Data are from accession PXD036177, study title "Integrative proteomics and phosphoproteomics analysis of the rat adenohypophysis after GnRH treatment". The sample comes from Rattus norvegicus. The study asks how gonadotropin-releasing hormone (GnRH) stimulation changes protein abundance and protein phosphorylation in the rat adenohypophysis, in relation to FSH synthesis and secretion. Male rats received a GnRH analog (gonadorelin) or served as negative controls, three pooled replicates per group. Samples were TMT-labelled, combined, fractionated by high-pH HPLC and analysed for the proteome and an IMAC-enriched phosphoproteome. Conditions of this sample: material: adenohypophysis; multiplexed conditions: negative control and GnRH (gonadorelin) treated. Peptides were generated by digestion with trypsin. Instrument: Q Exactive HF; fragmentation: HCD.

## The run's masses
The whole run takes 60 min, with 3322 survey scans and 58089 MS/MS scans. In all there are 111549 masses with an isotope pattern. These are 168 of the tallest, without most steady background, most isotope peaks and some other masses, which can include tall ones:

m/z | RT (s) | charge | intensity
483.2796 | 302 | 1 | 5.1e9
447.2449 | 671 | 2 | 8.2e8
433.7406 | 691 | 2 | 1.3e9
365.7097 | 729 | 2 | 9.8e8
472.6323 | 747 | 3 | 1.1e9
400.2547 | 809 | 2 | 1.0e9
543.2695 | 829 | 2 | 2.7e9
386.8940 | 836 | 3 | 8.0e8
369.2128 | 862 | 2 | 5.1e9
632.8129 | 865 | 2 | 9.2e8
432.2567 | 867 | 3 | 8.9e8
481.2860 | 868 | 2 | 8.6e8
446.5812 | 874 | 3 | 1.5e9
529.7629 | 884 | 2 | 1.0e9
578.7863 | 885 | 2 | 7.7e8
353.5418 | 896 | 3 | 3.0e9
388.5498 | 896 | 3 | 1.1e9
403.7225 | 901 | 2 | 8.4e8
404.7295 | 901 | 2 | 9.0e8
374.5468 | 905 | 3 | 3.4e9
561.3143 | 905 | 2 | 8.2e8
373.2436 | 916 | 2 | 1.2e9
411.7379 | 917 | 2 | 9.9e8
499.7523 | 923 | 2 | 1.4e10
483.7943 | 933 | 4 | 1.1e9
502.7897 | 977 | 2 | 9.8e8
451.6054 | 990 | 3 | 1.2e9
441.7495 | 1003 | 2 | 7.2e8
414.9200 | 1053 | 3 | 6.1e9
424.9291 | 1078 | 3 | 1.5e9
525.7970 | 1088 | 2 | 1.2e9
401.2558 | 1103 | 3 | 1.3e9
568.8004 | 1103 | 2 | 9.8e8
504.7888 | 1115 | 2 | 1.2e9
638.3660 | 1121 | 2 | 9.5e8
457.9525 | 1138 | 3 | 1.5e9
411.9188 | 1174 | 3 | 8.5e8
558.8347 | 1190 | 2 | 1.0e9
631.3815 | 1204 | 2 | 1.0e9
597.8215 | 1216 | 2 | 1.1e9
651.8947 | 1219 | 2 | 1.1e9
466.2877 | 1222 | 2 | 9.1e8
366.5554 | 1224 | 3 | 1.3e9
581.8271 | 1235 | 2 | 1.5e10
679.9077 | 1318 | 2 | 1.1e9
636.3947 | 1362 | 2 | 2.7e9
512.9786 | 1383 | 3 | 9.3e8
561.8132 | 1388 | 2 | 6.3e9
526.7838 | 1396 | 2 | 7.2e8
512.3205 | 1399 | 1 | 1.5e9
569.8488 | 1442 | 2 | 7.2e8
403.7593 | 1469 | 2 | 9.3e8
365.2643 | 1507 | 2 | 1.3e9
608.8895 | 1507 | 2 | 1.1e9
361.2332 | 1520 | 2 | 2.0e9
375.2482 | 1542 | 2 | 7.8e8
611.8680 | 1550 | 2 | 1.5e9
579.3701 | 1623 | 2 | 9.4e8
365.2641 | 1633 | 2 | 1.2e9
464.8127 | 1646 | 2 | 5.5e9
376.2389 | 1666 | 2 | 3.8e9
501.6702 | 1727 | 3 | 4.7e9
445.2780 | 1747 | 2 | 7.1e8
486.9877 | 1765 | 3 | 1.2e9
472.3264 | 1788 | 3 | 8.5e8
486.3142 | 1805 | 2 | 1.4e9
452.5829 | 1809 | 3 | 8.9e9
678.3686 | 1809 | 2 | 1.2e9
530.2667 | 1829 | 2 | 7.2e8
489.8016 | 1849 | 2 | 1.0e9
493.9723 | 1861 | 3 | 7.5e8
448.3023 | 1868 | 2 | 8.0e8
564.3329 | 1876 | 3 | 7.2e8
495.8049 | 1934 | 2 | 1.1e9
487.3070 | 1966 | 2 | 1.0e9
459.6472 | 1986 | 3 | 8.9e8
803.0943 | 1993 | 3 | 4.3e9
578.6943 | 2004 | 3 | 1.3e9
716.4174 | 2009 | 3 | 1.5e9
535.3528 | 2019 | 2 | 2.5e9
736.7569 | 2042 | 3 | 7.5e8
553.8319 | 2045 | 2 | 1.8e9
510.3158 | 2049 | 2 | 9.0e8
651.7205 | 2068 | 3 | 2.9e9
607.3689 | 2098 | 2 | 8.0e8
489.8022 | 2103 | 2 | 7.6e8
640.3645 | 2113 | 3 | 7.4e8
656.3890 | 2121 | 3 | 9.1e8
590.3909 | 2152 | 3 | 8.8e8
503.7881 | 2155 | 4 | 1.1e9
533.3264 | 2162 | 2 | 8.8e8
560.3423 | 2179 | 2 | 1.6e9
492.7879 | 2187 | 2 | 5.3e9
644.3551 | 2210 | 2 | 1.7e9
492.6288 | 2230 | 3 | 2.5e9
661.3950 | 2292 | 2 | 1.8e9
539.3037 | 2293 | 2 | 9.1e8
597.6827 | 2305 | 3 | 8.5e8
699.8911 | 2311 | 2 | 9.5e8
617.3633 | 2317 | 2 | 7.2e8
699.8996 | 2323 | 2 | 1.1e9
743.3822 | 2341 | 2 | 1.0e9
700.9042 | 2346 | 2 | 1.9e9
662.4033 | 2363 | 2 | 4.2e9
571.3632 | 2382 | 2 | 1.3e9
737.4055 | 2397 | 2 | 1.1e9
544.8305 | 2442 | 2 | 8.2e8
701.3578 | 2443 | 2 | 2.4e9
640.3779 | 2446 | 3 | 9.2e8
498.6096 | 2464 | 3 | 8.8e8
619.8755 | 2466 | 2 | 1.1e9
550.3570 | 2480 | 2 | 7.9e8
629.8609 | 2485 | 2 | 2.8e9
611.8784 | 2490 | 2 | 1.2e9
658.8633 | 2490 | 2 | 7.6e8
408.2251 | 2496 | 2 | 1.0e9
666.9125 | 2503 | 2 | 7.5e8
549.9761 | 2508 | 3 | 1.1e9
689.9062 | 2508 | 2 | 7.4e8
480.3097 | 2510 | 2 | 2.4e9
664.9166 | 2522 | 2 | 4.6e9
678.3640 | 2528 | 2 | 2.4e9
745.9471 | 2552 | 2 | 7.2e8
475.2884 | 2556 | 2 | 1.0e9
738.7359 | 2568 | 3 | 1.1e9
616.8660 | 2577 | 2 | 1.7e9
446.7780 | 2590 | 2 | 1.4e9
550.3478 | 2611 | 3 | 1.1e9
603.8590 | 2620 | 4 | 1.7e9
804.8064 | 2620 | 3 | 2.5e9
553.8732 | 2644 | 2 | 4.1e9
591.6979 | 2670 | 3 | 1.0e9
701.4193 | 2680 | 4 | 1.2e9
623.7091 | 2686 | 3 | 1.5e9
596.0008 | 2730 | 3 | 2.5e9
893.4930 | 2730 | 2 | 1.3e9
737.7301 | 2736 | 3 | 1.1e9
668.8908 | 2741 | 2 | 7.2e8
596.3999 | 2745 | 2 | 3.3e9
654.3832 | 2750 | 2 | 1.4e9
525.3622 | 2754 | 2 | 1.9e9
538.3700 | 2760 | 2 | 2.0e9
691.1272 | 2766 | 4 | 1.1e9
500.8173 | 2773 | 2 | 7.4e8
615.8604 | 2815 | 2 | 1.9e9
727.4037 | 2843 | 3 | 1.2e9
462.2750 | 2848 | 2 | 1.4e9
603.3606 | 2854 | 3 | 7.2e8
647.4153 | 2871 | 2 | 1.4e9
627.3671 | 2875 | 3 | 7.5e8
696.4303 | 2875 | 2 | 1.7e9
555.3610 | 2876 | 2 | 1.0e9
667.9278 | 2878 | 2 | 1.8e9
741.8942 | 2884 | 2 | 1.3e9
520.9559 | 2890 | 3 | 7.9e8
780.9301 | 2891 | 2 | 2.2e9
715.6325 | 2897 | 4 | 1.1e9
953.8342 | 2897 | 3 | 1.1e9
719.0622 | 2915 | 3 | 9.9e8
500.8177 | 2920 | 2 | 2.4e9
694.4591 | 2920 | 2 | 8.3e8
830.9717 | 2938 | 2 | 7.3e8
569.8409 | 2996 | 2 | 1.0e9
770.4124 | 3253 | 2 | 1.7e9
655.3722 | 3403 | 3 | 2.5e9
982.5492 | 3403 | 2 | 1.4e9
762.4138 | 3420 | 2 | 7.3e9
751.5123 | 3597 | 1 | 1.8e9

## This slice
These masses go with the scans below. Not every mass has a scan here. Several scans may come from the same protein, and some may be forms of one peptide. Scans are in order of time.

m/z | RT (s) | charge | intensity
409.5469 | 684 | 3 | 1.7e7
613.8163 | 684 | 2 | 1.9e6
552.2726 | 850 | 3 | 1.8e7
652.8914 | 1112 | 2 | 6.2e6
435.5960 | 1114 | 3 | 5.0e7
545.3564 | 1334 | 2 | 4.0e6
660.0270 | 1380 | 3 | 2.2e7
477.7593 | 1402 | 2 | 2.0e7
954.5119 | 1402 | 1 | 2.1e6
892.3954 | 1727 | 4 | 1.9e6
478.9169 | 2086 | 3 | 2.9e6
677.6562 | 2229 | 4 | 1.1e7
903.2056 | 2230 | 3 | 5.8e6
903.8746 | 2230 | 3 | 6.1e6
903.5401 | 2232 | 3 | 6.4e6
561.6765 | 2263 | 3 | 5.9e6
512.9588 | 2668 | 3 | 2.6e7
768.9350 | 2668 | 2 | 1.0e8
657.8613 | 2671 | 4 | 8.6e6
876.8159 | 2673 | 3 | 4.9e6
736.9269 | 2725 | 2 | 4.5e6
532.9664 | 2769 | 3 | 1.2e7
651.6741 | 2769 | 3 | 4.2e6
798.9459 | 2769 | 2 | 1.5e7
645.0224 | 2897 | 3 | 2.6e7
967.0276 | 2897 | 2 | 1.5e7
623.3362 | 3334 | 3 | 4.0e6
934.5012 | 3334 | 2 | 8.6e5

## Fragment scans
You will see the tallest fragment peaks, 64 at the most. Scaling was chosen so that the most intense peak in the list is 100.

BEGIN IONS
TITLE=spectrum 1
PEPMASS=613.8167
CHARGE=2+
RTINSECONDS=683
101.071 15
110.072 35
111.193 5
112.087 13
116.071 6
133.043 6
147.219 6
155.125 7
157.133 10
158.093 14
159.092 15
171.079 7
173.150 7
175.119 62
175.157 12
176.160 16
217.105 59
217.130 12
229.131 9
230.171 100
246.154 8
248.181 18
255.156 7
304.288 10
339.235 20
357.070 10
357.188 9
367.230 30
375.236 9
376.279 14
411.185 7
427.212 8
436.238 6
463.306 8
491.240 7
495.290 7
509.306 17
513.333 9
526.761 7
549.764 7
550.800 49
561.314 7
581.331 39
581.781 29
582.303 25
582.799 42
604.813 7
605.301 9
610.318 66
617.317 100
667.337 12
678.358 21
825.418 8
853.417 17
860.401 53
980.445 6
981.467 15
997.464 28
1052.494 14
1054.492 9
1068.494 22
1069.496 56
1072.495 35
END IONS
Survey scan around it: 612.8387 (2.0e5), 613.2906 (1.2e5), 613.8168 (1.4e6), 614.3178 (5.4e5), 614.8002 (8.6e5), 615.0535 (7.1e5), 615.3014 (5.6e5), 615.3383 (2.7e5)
ID: (tmt)-HGADGWQAR
Match probability: 0.99
Could also be: none
From: Laminin subunit gamma 3 (Lamc3, A0ABK0LIN4)
Fragment matches:
- 230.17: whole tag
- 617.32: y5
- 610.32: b4
- 175.12: y1
- 860.40: y8
- 110.07: immonium H
- 367.23: b1
- 339.24: a1
- 853.42: b6
- 101.07: immonium Q
- 981.47: b7
- 159.09: immonium W
- 158.09: y1-NH3
- 112.09: immonium R-NH3
- 667.34: b5
- 229.13: y2-NH3
- 605.30: precursor-NH3 2+
- 357.19: y3-NH3
- 825.42: a6
- 427.21: b6 2+
- 246.15: y2
- 604.81: precursor-H2O 2+
- 491.24: b7 2+
- 495.29: b3
- 526.76: b8 2+

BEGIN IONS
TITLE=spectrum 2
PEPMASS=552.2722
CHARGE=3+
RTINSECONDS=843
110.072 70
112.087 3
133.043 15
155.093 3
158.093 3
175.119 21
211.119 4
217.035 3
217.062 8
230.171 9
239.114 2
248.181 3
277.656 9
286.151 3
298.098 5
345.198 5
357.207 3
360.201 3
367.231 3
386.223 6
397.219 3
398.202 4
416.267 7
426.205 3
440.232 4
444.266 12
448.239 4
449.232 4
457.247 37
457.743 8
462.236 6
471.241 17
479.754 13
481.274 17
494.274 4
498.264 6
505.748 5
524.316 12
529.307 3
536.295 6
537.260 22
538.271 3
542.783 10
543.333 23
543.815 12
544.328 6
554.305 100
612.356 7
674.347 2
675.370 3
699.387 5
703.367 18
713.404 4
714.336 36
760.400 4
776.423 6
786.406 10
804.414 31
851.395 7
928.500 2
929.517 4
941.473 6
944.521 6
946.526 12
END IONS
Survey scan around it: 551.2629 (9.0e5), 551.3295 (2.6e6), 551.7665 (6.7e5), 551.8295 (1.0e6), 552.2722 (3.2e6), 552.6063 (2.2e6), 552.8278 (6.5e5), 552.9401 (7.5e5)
ID: (tmt)-DVVC(cam)THC(cam)PPGQR
Match probability: 0.99
Could also be: none
From: Laminin subunit gamma 3 (Lamc3, A0ABK0LIN4)
Fragment matches:
- 554.31: y5
- 110.07: immonium H
- 457.25: y4
- 714.34: y6
- 804.41: b5
- 543.33: b3
- 175.12: y1
- 703.37: b4
- 471.24: b6 2+
- 133.04: immonium C(cam)
- 444.27: b2
- 786.41: b5-H2O
- 277.66: y5 2+
- 230.17: whole tag
- 851.40: y7
- 416.27: a2
- 462.24: b6-H2O 2+
- 941.47: b6
- 776.42: a5
- 345.20: b1
- 298.10: int. HC(cam)
- 211.12: int. TH-CO
- 426.21: y7 2+
- 360.20: y3
- 675.37: a4
- 112.09: immonium R-NH3
- 158.09: y1-NH3
- 286.15: y2-NH3
- 239.11: int. TH

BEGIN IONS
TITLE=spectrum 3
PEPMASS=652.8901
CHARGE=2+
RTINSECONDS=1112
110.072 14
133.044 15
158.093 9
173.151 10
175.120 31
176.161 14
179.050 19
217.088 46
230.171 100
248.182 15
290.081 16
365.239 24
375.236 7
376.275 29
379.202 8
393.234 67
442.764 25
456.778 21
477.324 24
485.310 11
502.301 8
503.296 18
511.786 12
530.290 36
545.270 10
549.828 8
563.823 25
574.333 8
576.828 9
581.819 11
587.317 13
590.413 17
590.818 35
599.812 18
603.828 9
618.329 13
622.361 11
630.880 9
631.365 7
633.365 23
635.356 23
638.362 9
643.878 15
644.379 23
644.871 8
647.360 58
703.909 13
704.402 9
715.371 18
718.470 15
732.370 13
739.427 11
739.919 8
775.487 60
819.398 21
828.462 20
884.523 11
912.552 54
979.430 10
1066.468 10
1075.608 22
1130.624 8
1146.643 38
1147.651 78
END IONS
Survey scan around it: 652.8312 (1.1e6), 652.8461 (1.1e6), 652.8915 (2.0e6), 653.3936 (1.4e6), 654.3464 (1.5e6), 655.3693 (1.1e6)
ID: (tmt)-YHGQLTK(tmt)
Match probability: 0.99
Could also be: none
From: Carnitine O-palmitoyltransferase 2, mitochondrial (Cpt2, P18886)
Fragment matches:
- 230.17: whole tag
- 393.23: b1
- 775.49: y5
- 912.55: y6
- 530.29: b2
- 376.28: y1
- 365.24: a1
- 477.32: y2
- 644.38: precursor-NH3 2+
- 456.78: y6 2+
- 828.46: b5
- 715.37: b4
- 590.41: y3
- 643.88: precursor-H2O 2+
- 718.47: y4
- 110.07: immonium H
- 587.32: b3
- 502.30: a2

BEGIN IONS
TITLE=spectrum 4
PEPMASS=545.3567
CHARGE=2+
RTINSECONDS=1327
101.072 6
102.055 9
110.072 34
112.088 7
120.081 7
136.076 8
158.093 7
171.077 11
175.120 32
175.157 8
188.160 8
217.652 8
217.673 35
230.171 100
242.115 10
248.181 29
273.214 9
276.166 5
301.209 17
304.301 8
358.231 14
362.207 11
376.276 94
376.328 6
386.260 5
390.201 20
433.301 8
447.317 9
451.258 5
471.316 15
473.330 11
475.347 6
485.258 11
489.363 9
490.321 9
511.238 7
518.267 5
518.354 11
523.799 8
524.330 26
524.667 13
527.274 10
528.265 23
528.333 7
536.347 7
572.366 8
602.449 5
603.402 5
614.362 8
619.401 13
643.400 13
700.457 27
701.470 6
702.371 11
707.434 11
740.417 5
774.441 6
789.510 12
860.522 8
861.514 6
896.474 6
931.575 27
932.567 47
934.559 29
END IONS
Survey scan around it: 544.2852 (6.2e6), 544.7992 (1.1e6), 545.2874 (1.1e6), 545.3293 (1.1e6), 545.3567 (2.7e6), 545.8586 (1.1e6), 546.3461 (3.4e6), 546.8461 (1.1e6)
ID: (tmt)-AGITAAK(tmt)
Match probability: 0.75
Could also be: (tmt)-AGLTAAK(tmt) (prob. 0.05); another sequence or form (prob. 0.20)
From: Carnitine O-palmitoyltransferase 2, mitochondrial (Cpt2, P18886), if the peptide is right
Fragment matches, taking the likeliest candidate:
- 230.17: whole tag
- 376.28: y1
- 301.21: b1
- 471.32: b3
- 358.23: b2
- 643.40: b5
- 619.40: y4
- 789.51: y6
- 518.35: y3
- 447.32: y2
- 273.21: a1
- 572.37: b4
- 536.35: precursor-H2O 2+

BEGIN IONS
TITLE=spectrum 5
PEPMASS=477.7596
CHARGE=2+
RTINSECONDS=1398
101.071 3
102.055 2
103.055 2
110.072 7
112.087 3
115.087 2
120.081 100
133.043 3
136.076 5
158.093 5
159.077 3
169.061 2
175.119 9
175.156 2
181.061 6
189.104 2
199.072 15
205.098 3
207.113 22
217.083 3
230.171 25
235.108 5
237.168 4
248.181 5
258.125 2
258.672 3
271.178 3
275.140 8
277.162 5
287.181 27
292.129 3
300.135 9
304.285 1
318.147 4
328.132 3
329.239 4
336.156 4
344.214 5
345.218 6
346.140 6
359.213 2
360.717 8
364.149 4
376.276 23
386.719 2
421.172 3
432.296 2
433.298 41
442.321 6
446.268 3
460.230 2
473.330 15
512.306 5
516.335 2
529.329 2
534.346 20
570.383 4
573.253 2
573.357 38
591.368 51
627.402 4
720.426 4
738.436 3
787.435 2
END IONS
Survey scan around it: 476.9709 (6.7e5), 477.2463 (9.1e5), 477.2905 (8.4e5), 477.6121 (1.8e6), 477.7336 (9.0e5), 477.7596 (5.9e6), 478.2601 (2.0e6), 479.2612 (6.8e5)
ID: (ac)-SSFGTGK(tmt)
Match probability: 0.99
Could also be: none
From: Echinoderm microtubule-associated protein-like 2 (Eml2, Q6P6T4)
Fragment matches:
- 120.08: immonium F
- 591.37: y4
- 433.30: y2
- 573.36: y4-H2O
- 287.18: y4-H2O 2+
- 230.17: whole tag
- 376.28: y1
- 207.11: int. SF-CO
- 534.35: y3
- 199.07: b2-H2O
- 360.72: y5-H2O 2+
- 346.14: b3-H2O
- 235.11: int. SF
- 336.16: a3
- 364.15: b3
- 720.43: y5-H2O
- 292.13: int. SFG
- 159.08: int. GT
- 217.08: b2
- 205.10: int. FG
- 738.44: y5
- 421.17: b4
- 516.34: y3-H2O
- 102.06: a1

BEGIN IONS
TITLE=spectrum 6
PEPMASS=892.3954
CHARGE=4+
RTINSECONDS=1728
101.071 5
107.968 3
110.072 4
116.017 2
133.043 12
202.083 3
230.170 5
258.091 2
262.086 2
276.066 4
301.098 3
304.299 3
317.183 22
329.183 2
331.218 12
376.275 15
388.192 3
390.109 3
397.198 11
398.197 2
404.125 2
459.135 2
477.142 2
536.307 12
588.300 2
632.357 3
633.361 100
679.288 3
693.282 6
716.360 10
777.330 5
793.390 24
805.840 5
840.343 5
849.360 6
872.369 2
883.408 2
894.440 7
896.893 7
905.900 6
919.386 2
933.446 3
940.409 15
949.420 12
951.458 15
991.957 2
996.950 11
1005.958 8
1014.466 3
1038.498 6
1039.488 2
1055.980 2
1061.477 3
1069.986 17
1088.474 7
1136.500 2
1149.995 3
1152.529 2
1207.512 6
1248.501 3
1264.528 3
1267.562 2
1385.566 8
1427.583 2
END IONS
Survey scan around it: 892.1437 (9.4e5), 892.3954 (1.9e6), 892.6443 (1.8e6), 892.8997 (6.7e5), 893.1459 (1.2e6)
ID: (tmt)-TPC(cam)QPC(cam)DC(cam)HPAGSLSLQC(cam)DNSGTC(cam)PC(cam)K(tmt) via the M+1 peak
Match probability: 0.99
Could also be: none
From: Laminin subunit gamma 3 (Lamc3, A0ABK0LIN4)
Fragment matches:
- 633.36: y3
- 793.39: y4
- 317.18: y3 2+
- 1069.99: b17 2+
- 940.41: b15-H2O 2+
- 951.46: y6
- 376.28: y1
- 331.22: b1
- 949.42: b15 2+
- 536.31: y2
- 133.04: immonium C(cam)
- 397.20: y4 2+
- 996.95: b16-H2O 2+
- 716.36: b4
- 1385.57: b9
- 1005.96: b16 2+
- 894.44: y5
- 1088.47: b7
- 896.89: b14-H2O 2+
- 1038.50: y7
- 849.36: b13 2+
- 905.90: b14 2+
- 693.28: b9 2+
- 1207.51: b19 2+
- 101.07: immonium Q
- 777.33: b11 2+
- 230.17: whole tag
- 805.84: b12 2+
- 840.34: b13-H2O 2+
- 110.07: immonium H
- 276.07: int. C(cam)D
- 933.45: y6-H2O
- 390.11: int. C(cam)DN
- 1264.53: b20 2+
- 202.08: int. NS
- 1150.00: b18 2+
- 1248.50: b8
- 1061.48: b17-NH3 2+
- 258.09: int. PC(cam)
- 404.13: int. QC(cam)D
- 1152.53: y8
- 588.30: b3
- 262.09: int. TC(cam)
- 1427.58: y10
- 477.14: int. C(cam)DNS
- 329.18: int. SLQ
- 1267.56: y9

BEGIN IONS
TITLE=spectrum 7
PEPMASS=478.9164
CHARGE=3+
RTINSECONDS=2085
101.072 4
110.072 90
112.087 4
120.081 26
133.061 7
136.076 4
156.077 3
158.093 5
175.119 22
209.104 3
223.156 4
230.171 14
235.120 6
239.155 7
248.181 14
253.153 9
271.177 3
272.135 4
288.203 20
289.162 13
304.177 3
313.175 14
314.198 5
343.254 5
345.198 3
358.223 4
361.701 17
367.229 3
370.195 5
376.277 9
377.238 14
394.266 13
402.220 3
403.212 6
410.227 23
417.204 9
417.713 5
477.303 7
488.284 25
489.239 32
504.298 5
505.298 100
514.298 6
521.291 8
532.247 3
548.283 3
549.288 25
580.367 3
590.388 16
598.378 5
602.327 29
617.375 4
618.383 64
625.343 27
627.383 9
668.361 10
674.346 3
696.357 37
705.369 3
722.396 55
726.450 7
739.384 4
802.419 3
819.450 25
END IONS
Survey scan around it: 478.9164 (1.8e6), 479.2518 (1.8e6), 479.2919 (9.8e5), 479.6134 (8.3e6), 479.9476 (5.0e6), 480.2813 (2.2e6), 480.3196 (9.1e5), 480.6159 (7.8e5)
ID: (tmt)-DGFFHIAENR
Match probability: 0.99
Could also be: none
From: Vav guanine nucleotide exchange factor 3 (Vav3, F1LWB1)
Fragment matches:
- 110.07: immonium H
- 696.36: b4
- 489.24: y4
- 602.33: y5
- 120.08: immonium F
- 549.29: b3
- 175.12: y1
- 230.17: whole tag
- 289.16: y2
- 668.36: a4
- 521.29: a3
- 158.09: y1-NH3
- 370.20: y6 2+
- 739.38: y6
- 112.09: immonium R-NH3
- 272.14: y2-NH3
- 402.22: b2
- 345.20: b1
Apparently also in the isolation window: (tmt)-FQIPPHAELR/3 at m/z 479.61, with y2 288.20, y4 488.28, b2 505.30, b3 618.38, y5 625.34, y6 722.40, y7 819.45

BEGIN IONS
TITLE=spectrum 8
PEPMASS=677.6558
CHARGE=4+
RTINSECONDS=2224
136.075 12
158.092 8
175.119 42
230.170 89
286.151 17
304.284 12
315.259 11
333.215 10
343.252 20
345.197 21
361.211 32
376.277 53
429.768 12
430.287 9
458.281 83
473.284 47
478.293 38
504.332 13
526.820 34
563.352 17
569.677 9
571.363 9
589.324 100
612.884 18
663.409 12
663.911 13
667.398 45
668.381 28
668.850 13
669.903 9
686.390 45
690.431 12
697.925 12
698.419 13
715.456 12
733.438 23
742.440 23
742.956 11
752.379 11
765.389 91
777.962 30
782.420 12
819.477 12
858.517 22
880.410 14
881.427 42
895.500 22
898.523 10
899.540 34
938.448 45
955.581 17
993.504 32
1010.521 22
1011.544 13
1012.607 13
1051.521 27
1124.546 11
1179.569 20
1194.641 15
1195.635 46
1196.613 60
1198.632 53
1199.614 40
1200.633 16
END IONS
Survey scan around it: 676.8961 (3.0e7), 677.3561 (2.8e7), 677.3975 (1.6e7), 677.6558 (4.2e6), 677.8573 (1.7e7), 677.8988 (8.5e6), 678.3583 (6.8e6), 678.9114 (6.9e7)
ID: (tmt)-EK(tmt)PQALVTSAATPPPAGSGIK(tmt)
Match probability: 0.99
Could also be: none
From: Craniofacial development protein 1 (Cfdp1, Q75UQ2)
Fragment matches:
- 230.17: whole tag
- 376.28: y1
- 478.29: y8 2+
- 526.82: y9 2+
- 777.96: b11 2+
- 733.44: b10-H2O 2+
- 742.44: b10 2+
- 858.52: y7
- 612.88: b7 2+
- 563.35: b6 2+
- 955.58: y8
- 698.42: b9-NH3 2+
- 1012.61: b5
- 663.91: b8 2+ isotope
- 690.43: y5
- 697.93: b9-H2O 2+
- 819.48: b12-H2O 2+
- 663.41: b8 2+
- 429.77: y7 2+
Apparently also in the isolation window: (tmt)-IDIDYQK(tmt)/2 at m/z 676.90, with b2 458.28, y2 504.33, b3 571.36, y3 667.40, b4 686.39, y4 782.42, y5 895.50

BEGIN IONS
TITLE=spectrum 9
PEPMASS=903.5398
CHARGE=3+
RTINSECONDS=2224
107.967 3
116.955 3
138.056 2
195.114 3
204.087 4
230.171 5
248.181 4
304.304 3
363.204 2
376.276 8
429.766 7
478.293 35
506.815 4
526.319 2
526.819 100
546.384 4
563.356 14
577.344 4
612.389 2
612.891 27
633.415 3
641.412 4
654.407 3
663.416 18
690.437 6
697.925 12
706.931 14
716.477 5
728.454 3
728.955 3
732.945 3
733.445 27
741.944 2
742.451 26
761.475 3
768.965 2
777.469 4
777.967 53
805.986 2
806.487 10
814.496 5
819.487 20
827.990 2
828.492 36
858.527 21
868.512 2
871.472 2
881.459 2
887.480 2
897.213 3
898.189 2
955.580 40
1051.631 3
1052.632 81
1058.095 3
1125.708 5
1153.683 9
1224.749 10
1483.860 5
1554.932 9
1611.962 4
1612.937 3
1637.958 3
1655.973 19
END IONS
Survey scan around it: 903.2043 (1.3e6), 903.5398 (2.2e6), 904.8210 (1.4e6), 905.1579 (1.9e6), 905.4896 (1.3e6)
ID: (tmt)-EK(tmt)PQALVTSAATPPPAGSGIK(tmt) via the M+1 peak
Match probability: 0.99
Could also be: none
From: Craniofacial development protein 1 (Cfdp1, Q75UQ2)
Fragment matches:
- 526.82: y9 2+
- 1052.63: y9
- 777.97: b11 2+
- 955.58: y8
- 828.49: b12 2+
- 478.29: y8 2+
- 612.89: b7 2+
- 733.45: b10-H2O 2+
- 742.45: b10 2+
- 858.53: y7
- 819.49: b12-H2O 2+
- 1655.97: b12
- 663.42: b8 2+
- 563.36: b6 2+
- 706.93: b9 2+
- 697.93: b9-H2O 2+
- 1153.68: y10
- 1554.93: b11
- 376.28: y1
- 429.77: y7 2+
- 690.44: y5
- 1125.71: b6
- 716.48: b2
- 230.17: whole tag
- 577.34: y10 2+
- 546.38: y3
- 506.82: b5 2+
- 195.11: int. PP
- 1637.96: b12-H2O
- 633.42: y4
- 654.41: b8-H2O 2+
- 761.48: y6
- 768.97: b11-H2O 2+
- 868.51: b13-NH3 2+
- 363.20: int. PPPA

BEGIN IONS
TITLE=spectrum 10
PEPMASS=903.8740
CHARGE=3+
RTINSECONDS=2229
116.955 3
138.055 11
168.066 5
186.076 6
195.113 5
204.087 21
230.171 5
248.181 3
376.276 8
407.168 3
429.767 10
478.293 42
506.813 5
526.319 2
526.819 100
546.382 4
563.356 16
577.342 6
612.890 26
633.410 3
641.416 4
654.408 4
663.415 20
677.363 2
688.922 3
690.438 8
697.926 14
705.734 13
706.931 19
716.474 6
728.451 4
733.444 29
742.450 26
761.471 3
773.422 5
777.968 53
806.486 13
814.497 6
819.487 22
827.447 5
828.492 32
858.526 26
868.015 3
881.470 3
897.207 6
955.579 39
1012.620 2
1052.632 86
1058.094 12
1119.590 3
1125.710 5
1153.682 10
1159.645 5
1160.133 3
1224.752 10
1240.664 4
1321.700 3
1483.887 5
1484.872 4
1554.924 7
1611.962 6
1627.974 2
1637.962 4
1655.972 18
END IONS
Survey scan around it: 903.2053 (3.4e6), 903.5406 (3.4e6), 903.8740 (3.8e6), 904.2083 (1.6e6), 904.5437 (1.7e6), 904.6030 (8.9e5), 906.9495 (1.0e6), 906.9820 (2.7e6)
ID: (tmt)-EK(tmt)PQALVTSAATPPPAGSGIK(tmt) via the M+2 peak
Match probability: 0.99
Could also be: none
From: Craniofacial development protein 1 (Cfdp1, Q75UQ2)
Fragment matches:
- 526.82: y9 2+
- 1052.63: y9
- 777.97: b11 2+
- 478.29: y8 2+
- 955.58: y8
- 828.49: b12 2+
- 733.44: b10-H2O 2+
- 612.89: b7 2+
- 742.45: b10 2+
- 858.53: y7
- 819.49: b12-H2O 2+
- 663.42: b8 2+
- 706.93: b9 2+
- 1655.97: b12
- 563.36: b6 2+
- 697.93: b9-H2O 2+
- 1153.68: y10
- 429.77: y7 2+
- 376.28: y1
- 690.44: y5
- 1554.92: b11
- 716.47: b2
- 897.21: precursor-H2O 3+
- 577.34: y10 2+
- 506.81: b5 2+
- 1125.71: b6
- 1483.89: b10
- 195.11: int. PP
- 230.17: whole tag
- 546.38: y3
- 1637.96: b12-H2O
- 654.41: b8-H2O 2+
- 633.41: y4
- 868.02: b13-H2O 2+
- 761.47: y6
- 1627.97: a12
- 1012.62: b5

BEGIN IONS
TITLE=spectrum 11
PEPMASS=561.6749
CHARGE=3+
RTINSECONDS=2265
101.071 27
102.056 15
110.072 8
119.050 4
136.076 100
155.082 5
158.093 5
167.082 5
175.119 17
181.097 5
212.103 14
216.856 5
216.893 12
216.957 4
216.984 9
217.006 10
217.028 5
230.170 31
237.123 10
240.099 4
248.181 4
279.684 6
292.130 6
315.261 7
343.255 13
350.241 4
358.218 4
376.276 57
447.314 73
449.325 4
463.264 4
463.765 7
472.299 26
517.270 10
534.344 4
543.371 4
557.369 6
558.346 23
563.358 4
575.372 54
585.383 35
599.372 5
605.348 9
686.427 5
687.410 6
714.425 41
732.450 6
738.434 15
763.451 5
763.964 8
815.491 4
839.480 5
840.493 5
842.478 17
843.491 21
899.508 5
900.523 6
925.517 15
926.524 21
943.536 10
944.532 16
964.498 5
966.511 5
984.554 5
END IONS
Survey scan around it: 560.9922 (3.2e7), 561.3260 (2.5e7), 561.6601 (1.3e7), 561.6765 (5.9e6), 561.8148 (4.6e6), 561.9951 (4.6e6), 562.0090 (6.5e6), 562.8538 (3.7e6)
ID: (tmt)-LSLRPTVAELQAR
Match probability: 0.90
Could also be: none
From: Phosphatase and actin regulator (Phactr2, A0A8I5ZSY0)
Fragment matches:
- 230.17: whole tag
- 101.07: immonium Q
- 175.12: y1
- 102.06: immonium E
- 343.26: b1
- 315.26: a1
- 984.55: y9
- 158.09: y1-NH3
- 350.24: b4 2+
- 534.34: b8 2+
- 543.37: b3
Apparently also in the isolation window: (tmt)-LELEQTYQAK(tmt)/3 at m/z 560.99, with y1 376.28, y2 447.31, b2 472.30, y3 575.37, b3 585.38, b4 714.43, y4 738.43, y5 839.48, b6 943.54

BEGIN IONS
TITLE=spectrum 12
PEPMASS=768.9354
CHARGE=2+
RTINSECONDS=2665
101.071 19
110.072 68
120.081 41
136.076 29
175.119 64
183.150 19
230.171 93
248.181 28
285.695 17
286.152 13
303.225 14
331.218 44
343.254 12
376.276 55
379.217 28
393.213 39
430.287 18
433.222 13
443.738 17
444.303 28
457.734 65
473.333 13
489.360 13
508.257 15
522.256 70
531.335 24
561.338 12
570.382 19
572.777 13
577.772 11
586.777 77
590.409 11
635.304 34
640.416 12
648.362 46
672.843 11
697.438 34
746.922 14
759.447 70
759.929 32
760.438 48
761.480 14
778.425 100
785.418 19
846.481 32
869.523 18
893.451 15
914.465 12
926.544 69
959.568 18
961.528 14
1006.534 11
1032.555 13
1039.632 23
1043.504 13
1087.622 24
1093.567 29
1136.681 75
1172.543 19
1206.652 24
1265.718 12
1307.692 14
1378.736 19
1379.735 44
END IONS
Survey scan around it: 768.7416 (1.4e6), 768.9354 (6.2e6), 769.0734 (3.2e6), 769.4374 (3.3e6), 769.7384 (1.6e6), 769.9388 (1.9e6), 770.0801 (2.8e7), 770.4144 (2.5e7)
ID: (tmt)-TLSIDSIQFQR
Match probability: 0.99
Could also be: none
From: Carnitine O-palmitoyltransferase 2, mitochondrial (Cpt2, P18886)
Fragment matches:
- 778.43: y6
- 230.17: whole tag
- 759.45: b5
- 175.12: y1
- 760.44: precursor-H2O 2+ isotope
- 331.22: b1
- 120.08: immonium F
- 846.48: b6
- 759.93: precursor-H2O 2+
- 1093.57: y9
- 444.30: b2
- 1206.65: y10
- 531.34: b3
- 1087.62: b8
- 101.07: immonium Q
- 959.57: b7
- 893.45: y7
- 303.23: a1
- 286.15: y2-NH3
- 433.22: y3-NH3
- 1006.53: y8

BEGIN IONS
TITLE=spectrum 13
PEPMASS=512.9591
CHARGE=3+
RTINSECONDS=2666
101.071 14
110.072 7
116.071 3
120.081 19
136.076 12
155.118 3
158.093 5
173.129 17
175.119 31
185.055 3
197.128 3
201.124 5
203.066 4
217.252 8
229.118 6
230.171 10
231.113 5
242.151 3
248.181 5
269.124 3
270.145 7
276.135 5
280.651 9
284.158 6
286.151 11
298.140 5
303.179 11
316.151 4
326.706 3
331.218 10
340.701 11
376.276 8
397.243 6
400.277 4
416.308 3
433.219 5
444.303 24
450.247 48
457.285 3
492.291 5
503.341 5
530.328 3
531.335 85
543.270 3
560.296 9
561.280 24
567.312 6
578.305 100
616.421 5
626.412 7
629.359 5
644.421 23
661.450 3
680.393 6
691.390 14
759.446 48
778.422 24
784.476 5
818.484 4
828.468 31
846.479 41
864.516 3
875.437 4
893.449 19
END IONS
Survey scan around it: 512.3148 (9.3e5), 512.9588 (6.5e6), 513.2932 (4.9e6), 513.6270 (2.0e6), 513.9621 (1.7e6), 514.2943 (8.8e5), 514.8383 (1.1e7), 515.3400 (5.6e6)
The same neutral mass as scan 12, at another charge and at about the same time. Recurring here: that scan's b1, b2, b3, b5, b6, y1, y6 and y7.
ID: (tmt)-TLSIDSIQFQR
Match probability: 0.99
Could also be: none
From: Carnitine O-palmitoyltransferase 2, mitochondrial (Cpt2, P18886)
Fragment matches:
- 578.31: y4
- 531.34: b3
- 450.25: y3
- 759.45: b5
- 846.48: b6
- 175.12: y1
- 828.47: b6-H2O
- 778.42: y6
- 444.30: b2
- 561.28: y4-NH3
- 644.42: b4
- 120.08: immonium F
- 893.45: y7
- 173.13: int. LS-CO
- 101.07: immonium Q
- 691.39: y5
- 286.15: y2-NH3
- 303.18: y2
- 230.17: whole tag
- 331.22: b1
- 560.30: y4-H2O
- 626.41: b4-H2O
- 229.12: int. ID
- 616.42: a4
- 276.14: int. QF
- 201.12: int. LS
- 503.34: a3
- 433.22: y3-NH3
- 298.14: int. SID-H2O
- 158.09: y1-NH3
- 875.44: y7-H2O
- 203.07: int. DS
- 818.48: a6
- 316.15: int. SID
- 242.15: int. IQ
- 416.31: a2
- 185.06: int. DS-H2O

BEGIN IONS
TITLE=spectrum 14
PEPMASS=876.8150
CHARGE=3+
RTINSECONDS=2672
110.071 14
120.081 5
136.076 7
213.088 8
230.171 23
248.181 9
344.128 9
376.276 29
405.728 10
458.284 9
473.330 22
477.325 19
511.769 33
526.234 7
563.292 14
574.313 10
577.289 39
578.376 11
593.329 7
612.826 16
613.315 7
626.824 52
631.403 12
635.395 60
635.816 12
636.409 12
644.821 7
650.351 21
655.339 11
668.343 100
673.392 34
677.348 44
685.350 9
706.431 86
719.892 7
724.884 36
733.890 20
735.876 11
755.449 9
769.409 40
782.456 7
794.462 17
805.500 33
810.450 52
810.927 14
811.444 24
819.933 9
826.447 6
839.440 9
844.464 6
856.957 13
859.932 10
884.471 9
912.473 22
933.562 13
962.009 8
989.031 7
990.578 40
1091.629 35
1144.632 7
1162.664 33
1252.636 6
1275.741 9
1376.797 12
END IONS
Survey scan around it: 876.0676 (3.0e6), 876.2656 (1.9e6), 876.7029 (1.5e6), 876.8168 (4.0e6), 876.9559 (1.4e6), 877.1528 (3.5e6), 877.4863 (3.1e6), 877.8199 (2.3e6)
ID: (tmt)-C(cam)LAVHPDMVTIATGQVAGTTK(tmt)
Match probability: 0.99
Could also be: none
From: Echinoderm microtubule-associated protein-like 2 (Eml2, Q6P6T4)
Fragment matches:
- 668.34: b10-H2O 2+
- 706.43: y5
- 635.40: y4
- 626.82: b9 2+
- 810.45: b5
- 677.35: b10 2+
- 769.41: b12 2+
- 990.58: y8
- 577.29: b8 2+
- 724.88: b11-H2O 2+
- 1091.63: y9
- 673.39: b4
- 805.50: y6
- 1162.66: y10
- 511.77: b7 2+
- 376.28: y1
- 230.17: whole tag
- 912.47: b15 2+
- 733.89: b11 2+
- 477.33: y2
- 110.07: immonium H
- 810.93: b13-H2O 2+
- 933.56: y7
- 1376.80: y12
- 578.38: y3
- 405.73: b5 2+
- 1275.74: y11
- 839.44: b14-H2O 2+
- 819.93: b13 2+
- 344.13: int. PDM
- 962.01: b16 2+
- 213.09: int. PD
- 782.46: a5
- 1252.64: b9

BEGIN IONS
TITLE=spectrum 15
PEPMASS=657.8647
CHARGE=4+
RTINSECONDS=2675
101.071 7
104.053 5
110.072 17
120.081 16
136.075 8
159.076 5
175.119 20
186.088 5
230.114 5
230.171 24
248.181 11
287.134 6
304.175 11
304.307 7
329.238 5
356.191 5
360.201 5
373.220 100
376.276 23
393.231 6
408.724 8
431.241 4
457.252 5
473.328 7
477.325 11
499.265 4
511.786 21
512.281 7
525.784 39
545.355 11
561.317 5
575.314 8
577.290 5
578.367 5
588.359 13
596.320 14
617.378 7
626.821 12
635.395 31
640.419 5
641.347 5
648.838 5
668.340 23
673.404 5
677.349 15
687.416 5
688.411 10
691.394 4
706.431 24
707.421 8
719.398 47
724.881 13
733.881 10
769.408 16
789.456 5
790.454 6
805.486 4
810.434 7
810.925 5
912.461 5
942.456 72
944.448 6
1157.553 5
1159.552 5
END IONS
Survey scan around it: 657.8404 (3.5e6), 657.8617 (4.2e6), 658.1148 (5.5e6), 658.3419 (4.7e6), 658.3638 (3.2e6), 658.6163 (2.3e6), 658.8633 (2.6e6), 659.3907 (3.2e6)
Same neutral mass as scan 14, in a different charge state and at about the same time. Recurring here: scan 14's b12 2+, b15 2+, y1, y2, y3, y4, y5 and y6.
ID: (tmt)-C(cam)LAVHPDMVTIATGQVAGTTK(tmt)
Match probability: 0.99
Could also be: none
From: Echinoderm microtubule-associated protein-like 2 (Eml2, Q6P6T4)
Fragment matches:
- 635.40: y4
- 706.43: y5
- 230.17: whole tag
- 668.34: b10-H2O 2+
- 376.28: y1
- 110.07: immonium H
- 769.41: b12 2+
- 677.35: b10 2+
- 724.88: b11-H2O 2+
- 626.82: b9 2+
- 477.33: y2
- 688.41: y5-H2O
- 733.88: b11 2+
- 101.07: immonium Q
- 617.38: y4-H2O
- 287.13: int. TGQ
- 912.46: b15 2+
- 577.29: b8 2+
- 673.40: b4
- 230.11: int. ATG
- 104.05: immonium M
- 356.19: int. GQVA
- 578.37: y3
- 810.93: b13-H2O 2+
- 805.49: y6

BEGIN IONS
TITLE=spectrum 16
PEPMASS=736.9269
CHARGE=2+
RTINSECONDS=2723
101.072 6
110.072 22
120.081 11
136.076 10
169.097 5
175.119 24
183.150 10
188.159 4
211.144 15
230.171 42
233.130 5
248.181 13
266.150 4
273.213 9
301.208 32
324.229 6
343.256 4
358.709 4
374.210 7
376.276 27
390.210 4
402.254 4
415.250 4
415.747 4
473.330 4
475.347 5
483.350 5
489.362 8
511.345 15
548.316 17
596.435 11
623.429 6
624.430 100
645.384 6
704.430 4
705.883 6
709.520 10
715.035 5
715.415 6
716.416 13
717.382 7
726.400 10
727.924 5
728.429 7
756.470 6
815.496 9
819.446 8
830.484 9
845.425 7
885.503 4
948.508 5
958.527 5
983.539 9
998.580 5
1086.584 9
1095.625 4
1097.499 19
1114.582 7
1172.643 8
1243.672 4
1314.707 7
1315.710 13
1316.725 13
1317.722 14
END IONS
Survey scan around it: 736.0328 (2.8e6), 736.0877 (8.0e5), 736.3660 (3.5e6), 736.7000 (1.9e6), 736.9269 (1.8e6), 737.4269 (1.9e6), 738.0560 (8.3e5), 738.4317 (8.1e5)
ID: (tmt)-ATWEQLQVLR
Match probability: 0.99
Could also be: none
From: Laminin subunit gamma 3 (Lamc3, A0ABK0LIN4)
Fragment matches:
- 230.17: whole tag
- 301.21: b1
- 175.12: y1
- 1086.58: b7
- 273.21: a1
- 1172.64: y9
- 717.38: b4
- 728.43: precursor-H2O 2+ isotope
- 845.43: b5
- 756.47: y6
- 101.07: immonium Q
- 727.92: precursor-H2O 2+
- 958.53: b6
- 885.50: y7
- 402.25: b2

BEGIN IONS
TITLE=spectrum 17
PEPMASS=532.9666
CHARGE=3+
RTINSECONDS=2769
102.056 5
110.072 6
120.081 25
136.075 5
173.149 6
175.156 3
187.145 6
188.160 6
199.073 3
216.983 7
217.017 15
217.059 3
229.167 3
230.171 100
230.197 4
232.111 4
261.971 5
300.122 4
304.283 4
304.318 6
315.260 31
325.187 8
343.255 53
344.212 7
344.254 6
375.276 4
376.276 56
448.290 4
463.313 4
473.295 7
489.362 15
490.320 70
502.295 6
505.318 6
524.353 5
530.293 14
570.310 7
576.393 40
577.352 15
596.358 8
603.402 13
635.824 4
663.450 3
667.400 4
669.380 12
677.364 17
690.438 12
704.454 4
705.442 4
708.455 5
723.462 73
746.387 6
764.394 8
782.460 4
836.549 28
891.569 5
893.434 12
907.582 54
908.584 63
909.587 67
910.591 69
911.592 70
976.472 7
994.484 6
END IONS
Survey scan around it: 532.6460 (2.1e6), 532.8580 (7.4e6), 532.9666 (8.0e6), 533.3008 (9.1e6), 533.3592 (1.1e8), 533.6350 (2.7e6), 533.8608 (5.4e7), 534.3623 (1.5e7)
ID: (tmt)-NWFSETLNK(tmt)
Match probability: 0.99
Could also be: none
From: Apolipoprotein C-I (Apoc1, P19939)
Fragment matches:
- 230.17: whole tag
- 490.32: y2
- 376.28: y1
- 120.08: immonium F
- 677.36: b3
- 530.29: b2
- 603.40: y3
- 893.43: b5
- 764.39: b4
- 976.47: b6-H2O
- 344.21: b1
- 473.30: y2-NH3
- 746.39: b4-H2O
- 994.48: b6
- 502.30: a2
- 102.06: immonium E
- 704.45: y4

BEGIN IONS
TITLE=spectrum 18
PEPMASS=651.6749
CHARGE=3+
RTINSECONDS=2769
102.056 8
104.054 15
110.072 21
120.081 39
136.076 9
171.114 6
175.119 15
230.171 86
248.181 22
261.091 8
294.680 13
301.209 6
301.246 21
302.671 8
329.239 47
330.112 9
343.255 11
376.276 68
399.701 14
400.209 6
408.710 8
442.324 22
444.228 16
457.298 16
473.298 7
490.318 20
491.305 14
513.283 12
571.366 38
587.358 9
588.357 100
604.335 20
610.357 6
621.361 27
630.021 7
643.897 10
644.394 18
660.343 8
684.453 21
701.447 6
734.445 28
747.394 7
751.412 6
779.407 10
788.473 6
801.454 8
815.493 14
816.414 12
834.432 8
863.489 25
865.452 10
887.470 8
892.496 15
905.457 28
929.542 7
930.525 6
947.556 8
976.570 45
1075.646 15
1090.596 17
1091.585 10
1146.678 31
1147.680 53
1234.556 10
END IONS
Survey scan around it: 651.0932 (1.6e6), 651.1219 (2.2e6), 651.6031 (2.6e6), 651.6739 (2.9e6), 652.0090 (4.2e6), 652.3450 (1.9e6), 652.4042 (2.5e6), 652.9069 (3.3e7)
ID: (tmt)-APDFSSAMESLPDK(tmt)
Match probability: 0.99
Could also be: none
From: Apolipoprotein C-I (Apoc1, P19939)
Fragment matches:
- 588.36: y3
- 230.17: whole tag
- 376.28: y1
- 120.08: immonium F
- 905.46: b7
- 104.05: immonium M
- 491.31: y2
- 294.68: y3 2+
- 513.28: b3
- 816.41: b6-H2O
- 1234.56: b10-H2O
- 660.34: b4
- 102.06: immonium E
- 834.43: b6
- 473.30: y2-H2O
- 747.39: b5
- 701.45: y4
- 301.21: b1
- 788.47: y5

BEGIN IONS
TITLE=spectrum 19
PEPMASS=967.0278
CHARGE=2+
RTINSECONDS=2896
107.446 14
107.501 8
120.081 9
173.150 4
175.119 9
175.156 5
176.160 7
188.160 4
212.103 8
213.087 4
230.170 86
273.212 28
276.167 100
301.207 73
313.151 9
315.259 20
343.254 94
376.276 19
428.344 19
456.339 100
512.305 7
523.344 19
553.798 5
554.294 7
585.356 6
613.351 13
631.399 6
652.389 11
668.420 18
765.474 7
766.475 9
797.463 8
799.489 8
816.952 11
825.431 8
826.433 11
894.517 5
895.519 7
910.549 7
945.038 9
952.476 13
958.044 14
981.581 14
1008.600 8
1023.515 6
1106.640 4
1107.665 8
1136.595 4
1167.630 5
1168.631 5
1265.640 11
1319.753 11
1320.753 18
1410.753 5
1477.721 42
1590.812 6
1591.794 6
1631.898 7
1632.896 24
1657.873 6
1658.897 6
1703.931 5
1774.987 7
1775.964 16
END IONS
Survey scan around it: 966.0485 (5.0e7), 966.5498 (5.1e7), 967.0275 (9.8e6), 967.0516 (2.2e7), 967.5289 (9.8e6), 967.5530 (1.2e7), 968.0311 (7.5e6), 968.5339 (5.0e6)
ID: (tmt)-LIPDELAPTYSLDTR
Match probability: 0.99
Could also be: none
From: Echinoderm microtubule-associated protein-like 2 (Eml2, Q6P6T4)
Fragment matches:
- 276.17: y2
- 456.34: b2
- 343.25: b1
- 230.17: whole tag
- 1477.72: y13
- 315.26: a1
- 428.34: a2
- 668.42: b4
- 981.58: b7
- 952.48: y8
- 1265.64: y11
- 175.12: y1
- 797.46: b5
- 910.55: b6
- 1590.81: y14
- 1023.52: y9
- 1136.60: y10
- 213.09: int. PD

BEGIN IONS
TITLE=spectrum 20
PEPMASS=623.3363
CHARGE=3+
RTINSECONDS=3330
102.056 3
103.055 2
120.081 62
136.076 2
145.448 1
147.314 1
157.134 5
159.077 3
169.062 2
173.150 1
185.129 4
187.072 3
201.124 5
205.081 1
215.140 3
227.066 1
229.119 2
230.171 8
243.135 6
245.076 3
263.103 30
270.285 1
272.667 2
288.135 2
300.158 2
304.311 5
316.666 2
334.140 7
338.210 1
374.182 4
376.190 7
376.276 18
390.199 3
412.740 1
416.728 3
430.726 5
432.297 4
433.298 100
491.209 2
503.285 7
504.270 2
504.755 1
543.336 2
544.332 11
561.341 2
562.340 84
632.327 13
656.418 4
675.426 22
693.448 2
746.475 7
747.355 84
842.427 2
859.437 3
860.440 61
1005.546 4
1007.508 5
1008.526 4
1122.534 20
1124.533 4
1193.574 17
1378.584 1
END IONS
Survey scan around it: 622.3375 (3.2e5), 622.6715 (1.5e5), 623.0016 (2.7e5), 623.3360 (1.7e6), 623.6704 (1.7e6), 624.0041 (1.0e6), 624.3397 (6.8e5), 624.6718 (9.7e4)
ID: (tmt)-C(cam)LEDIFDALEGK(tmt)
Match probability: 0.99
Could also be: none
From: Carnitine O-palmitoyltransferase 2, mitochondrial (Cpt2, P18886)
Fragment matches:
- 433.30: y2
- 562.34: y3
- 747.36: b4
- 120.08: immonium F
- 860.44: b5
- 263.10: int. FD
- 675.43: y4
- 1122.53: b7
- 376.28: y1
- 1193.57: b8
- 632.33: b3
- 544.33: y3-H2O
- 230.17: whole tag
- 503.29: b2
- 376.19: int. DIF
- 334.14: int. FDA
- 243.14: int. LE
- 157.13: int. AL-CO
- 201.12: int. DI-CO
- 1007.51: b6
- 185.13: int. AL
- 102.06: immonium E
- 187.07: int. DA
- 390.20: b1
- 215.14: int. LE-CO
- 245.08: int. ED
- 159.08: int. DA-CO
- 229.12: int. DI
- 272.67: y3-H2O 2+
- 842.43: b5-H2O
- 300.16: int. DAL
- 227.07: int. ED-H2O

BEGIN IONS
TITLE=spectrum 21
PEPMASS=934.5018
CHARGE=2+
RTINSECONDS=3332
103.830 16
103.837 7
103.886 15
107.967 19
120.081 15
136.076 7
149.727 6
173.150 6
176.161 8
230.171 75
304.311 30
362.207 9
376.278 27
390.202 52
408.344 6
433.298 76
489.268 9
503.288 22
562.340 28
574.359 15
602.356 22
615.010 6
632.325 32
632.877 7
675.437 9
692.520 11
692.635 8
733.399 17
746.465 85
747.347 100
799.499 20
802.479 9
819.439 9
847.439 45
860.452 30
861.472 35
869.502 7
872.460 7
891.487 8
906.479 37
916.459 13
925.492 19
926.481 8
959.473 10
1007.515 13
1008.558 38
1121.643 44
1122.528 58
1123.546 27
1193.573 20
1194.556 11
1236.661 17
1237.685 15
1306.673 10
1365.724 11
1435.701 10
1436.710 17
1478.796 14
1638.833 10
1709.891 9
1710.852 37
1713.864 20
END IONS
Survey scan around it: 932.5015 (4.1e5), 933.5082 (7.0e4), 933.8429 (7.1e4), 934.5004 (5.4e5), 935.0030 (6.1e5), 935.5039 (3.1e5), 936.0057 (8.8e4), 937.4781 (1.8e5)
The same neutral mass as scan 20, in a different charge state and at about the same time. Recurring here: scan 20's b5, b6, b7, b8, y1, y2, y3 and y4.
ID: (tmt)-C(cam)LEDIFDALEGK(tmt)
Match probability: 0.99
Could also be: none
From: Carnitine O-palmitoyltransferase 2, mitochondrial (Cpt2, P18886)
Fragment matches:
- 747.35: b4
- 746.47: y5
- 433.30: y2
- 230.17: whole tag
- 1122.53: b7
- 390.20: b1
- 1121.64: y8
- 1008.56: y7
- 861.47: y6
- 632.33: b3
- 860.45: b5
- 562.34: y3
- 376.28: y1
- 503.29: b2
- 1193.57: b8
- 925.49: precursor-H2O 2+
- 1236.66: y9
- 1436.71: b10 isotope
- 120.08: immonium F
- 1478.80: y11
- 1007.52: b6
- 1365.72: y10
- 1435.70: b10
- 1306.67: b9
- 362.21: a1
- 675.44: y4

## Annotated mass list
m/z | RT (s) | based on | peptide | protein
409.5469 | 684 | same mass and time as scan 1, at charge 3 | (tmt)-HGADGWQAR | Lamc3
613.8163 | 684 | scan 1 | (tmt)-HGADGWQAR | Lamc3
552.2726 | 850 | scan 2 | (tmt)-DVVC(cam)THC(cam)PPGQR | Lamc3
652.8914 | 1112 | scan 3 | (tmt)-YHGQLTK(tmt) | Cpt2
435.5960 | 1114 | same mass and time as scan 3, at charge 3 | (tmt)-YHGQLTK(tmt) | Cpt2
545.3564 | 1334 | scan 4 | (tmt)-AGITAAK(tmt) (uncertain) | Cpt2, if the peptide is right
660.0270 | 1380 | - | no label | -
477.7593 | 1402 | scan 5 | (ac)-SSFGTGK(tmt) | Eml2
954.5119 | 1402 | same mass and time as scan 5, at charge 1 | (ac)-SSFGTGK(tmt) | Eml2
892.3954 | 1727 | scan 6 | (tmt)-TPC(cam)QPC(cam)DC(cam)HPAGSLSLQC(cam)DNSGTC(cam)PC(cam)K(tmt) via the M+1 peak | Lamc3
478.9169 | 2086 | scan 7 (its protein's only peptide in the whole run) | (tmt)-DGFFHIAENR | Vav3 (rests on one peptide)
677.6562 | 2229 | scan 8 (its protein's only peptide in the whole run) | (tmt)-EK(tmt)PQALVTSAATPPPAGSGIK(tmt) | Cfdp1 (rests on one peptide)
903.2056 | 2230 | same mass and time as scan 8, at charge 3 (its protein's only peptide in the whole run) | (tmt)-EK(tmt)PQALVTSAATPPPAGSGIK(tmt) | Cfdp1 (rests on one peptide)
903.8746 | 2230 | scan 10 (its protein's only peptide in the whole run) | (tmt)-EK(tmt)PQALVTSAATPPPAGSGIK(tmt) via the M+2 peak | Cfdp1 (rests on one peptide)
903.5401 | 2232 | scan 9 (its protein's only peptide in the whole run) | (tmt)-EK(tmt)PQALVTSAATPPPAGSGIK(tmt) via the M+1 peak | Cfdp1 (rests on one peptide)
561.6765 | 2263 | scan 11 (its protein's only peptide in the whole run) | (tmt)-LSLRPTVAELQAR | Phactr2 (rests on one peptide)
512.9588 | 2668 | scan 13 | (tmt)-TLSIDSIQFQR | Cpt2
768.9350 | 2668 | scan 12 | (tmt)-TLSIDSIQFQR | Cpt2
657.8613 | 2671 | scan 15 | (tmt)-C(cam)LAVHPDMVTIATGQVAGTTK(tmt) | Eml2
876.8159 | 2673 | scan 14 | (tmt)-C(cam)LAVHPDMVTIATGQVAGTTK(tmt) | Eml2
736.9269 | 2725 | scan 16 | (tmt)-ATWEQLQVLR | Lamc3
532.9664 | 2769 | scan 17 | (tmt)-NWFSETLNK(tmt) | Apoc1
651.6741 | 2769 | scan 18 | (tmt)-APDFSSAMESLPDK(tmt) | Apoc1
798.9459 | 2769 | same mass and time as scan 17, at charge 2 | (tmt)-NWFSETLNK(tmt) | Apoc1
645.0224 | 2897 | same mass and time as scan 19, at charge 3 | (tmt)-LIPDELAPTYSLDTR | Eml2
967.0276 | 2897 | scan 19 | (tmt)-LIPDELAPTYSLDTR | Eml2
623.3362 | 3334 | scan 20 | (tmt)-C(cam)LEDIFDALEGK(tmt) | Cpt2
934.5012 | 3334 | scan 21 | (tmt)-C(cam)LEDIFDALEGK(tmt) | Cpt2

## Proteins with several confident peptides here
- Scans 1, 2, 6 and 16: 4 peptides of Laminin subunit gamma 3 (Lamc3, A0ABK0LIN4). These scans cover residues 438-464, 566-574, 834-845 and 1151-1160 of its 1637 residues.
- Scans 3, 12, 13, 20 and 21: 3 peptides of Carnitine O-palmitoyltransferase 2, mitochondrial (Cpt2, P18886). These scans cover residues 440-450, 538-544 and 643-654 of its 658 residues. Scan 4 may belong here too.
- Scans 5, 14, 15 and 19: 3 peptides of Echinoderm microtubule-associated protein-like 2 (Eml2, Q6P6T4). These scans cover residues 2-8, 33-47 and 110-130 of its 649 residues.
- Scans 17 and 18: 2 peptides of Apolipoprotein C-I (Apoc1, P19939). These scans cover residues 27-40 and 70-78 of its 88 residues.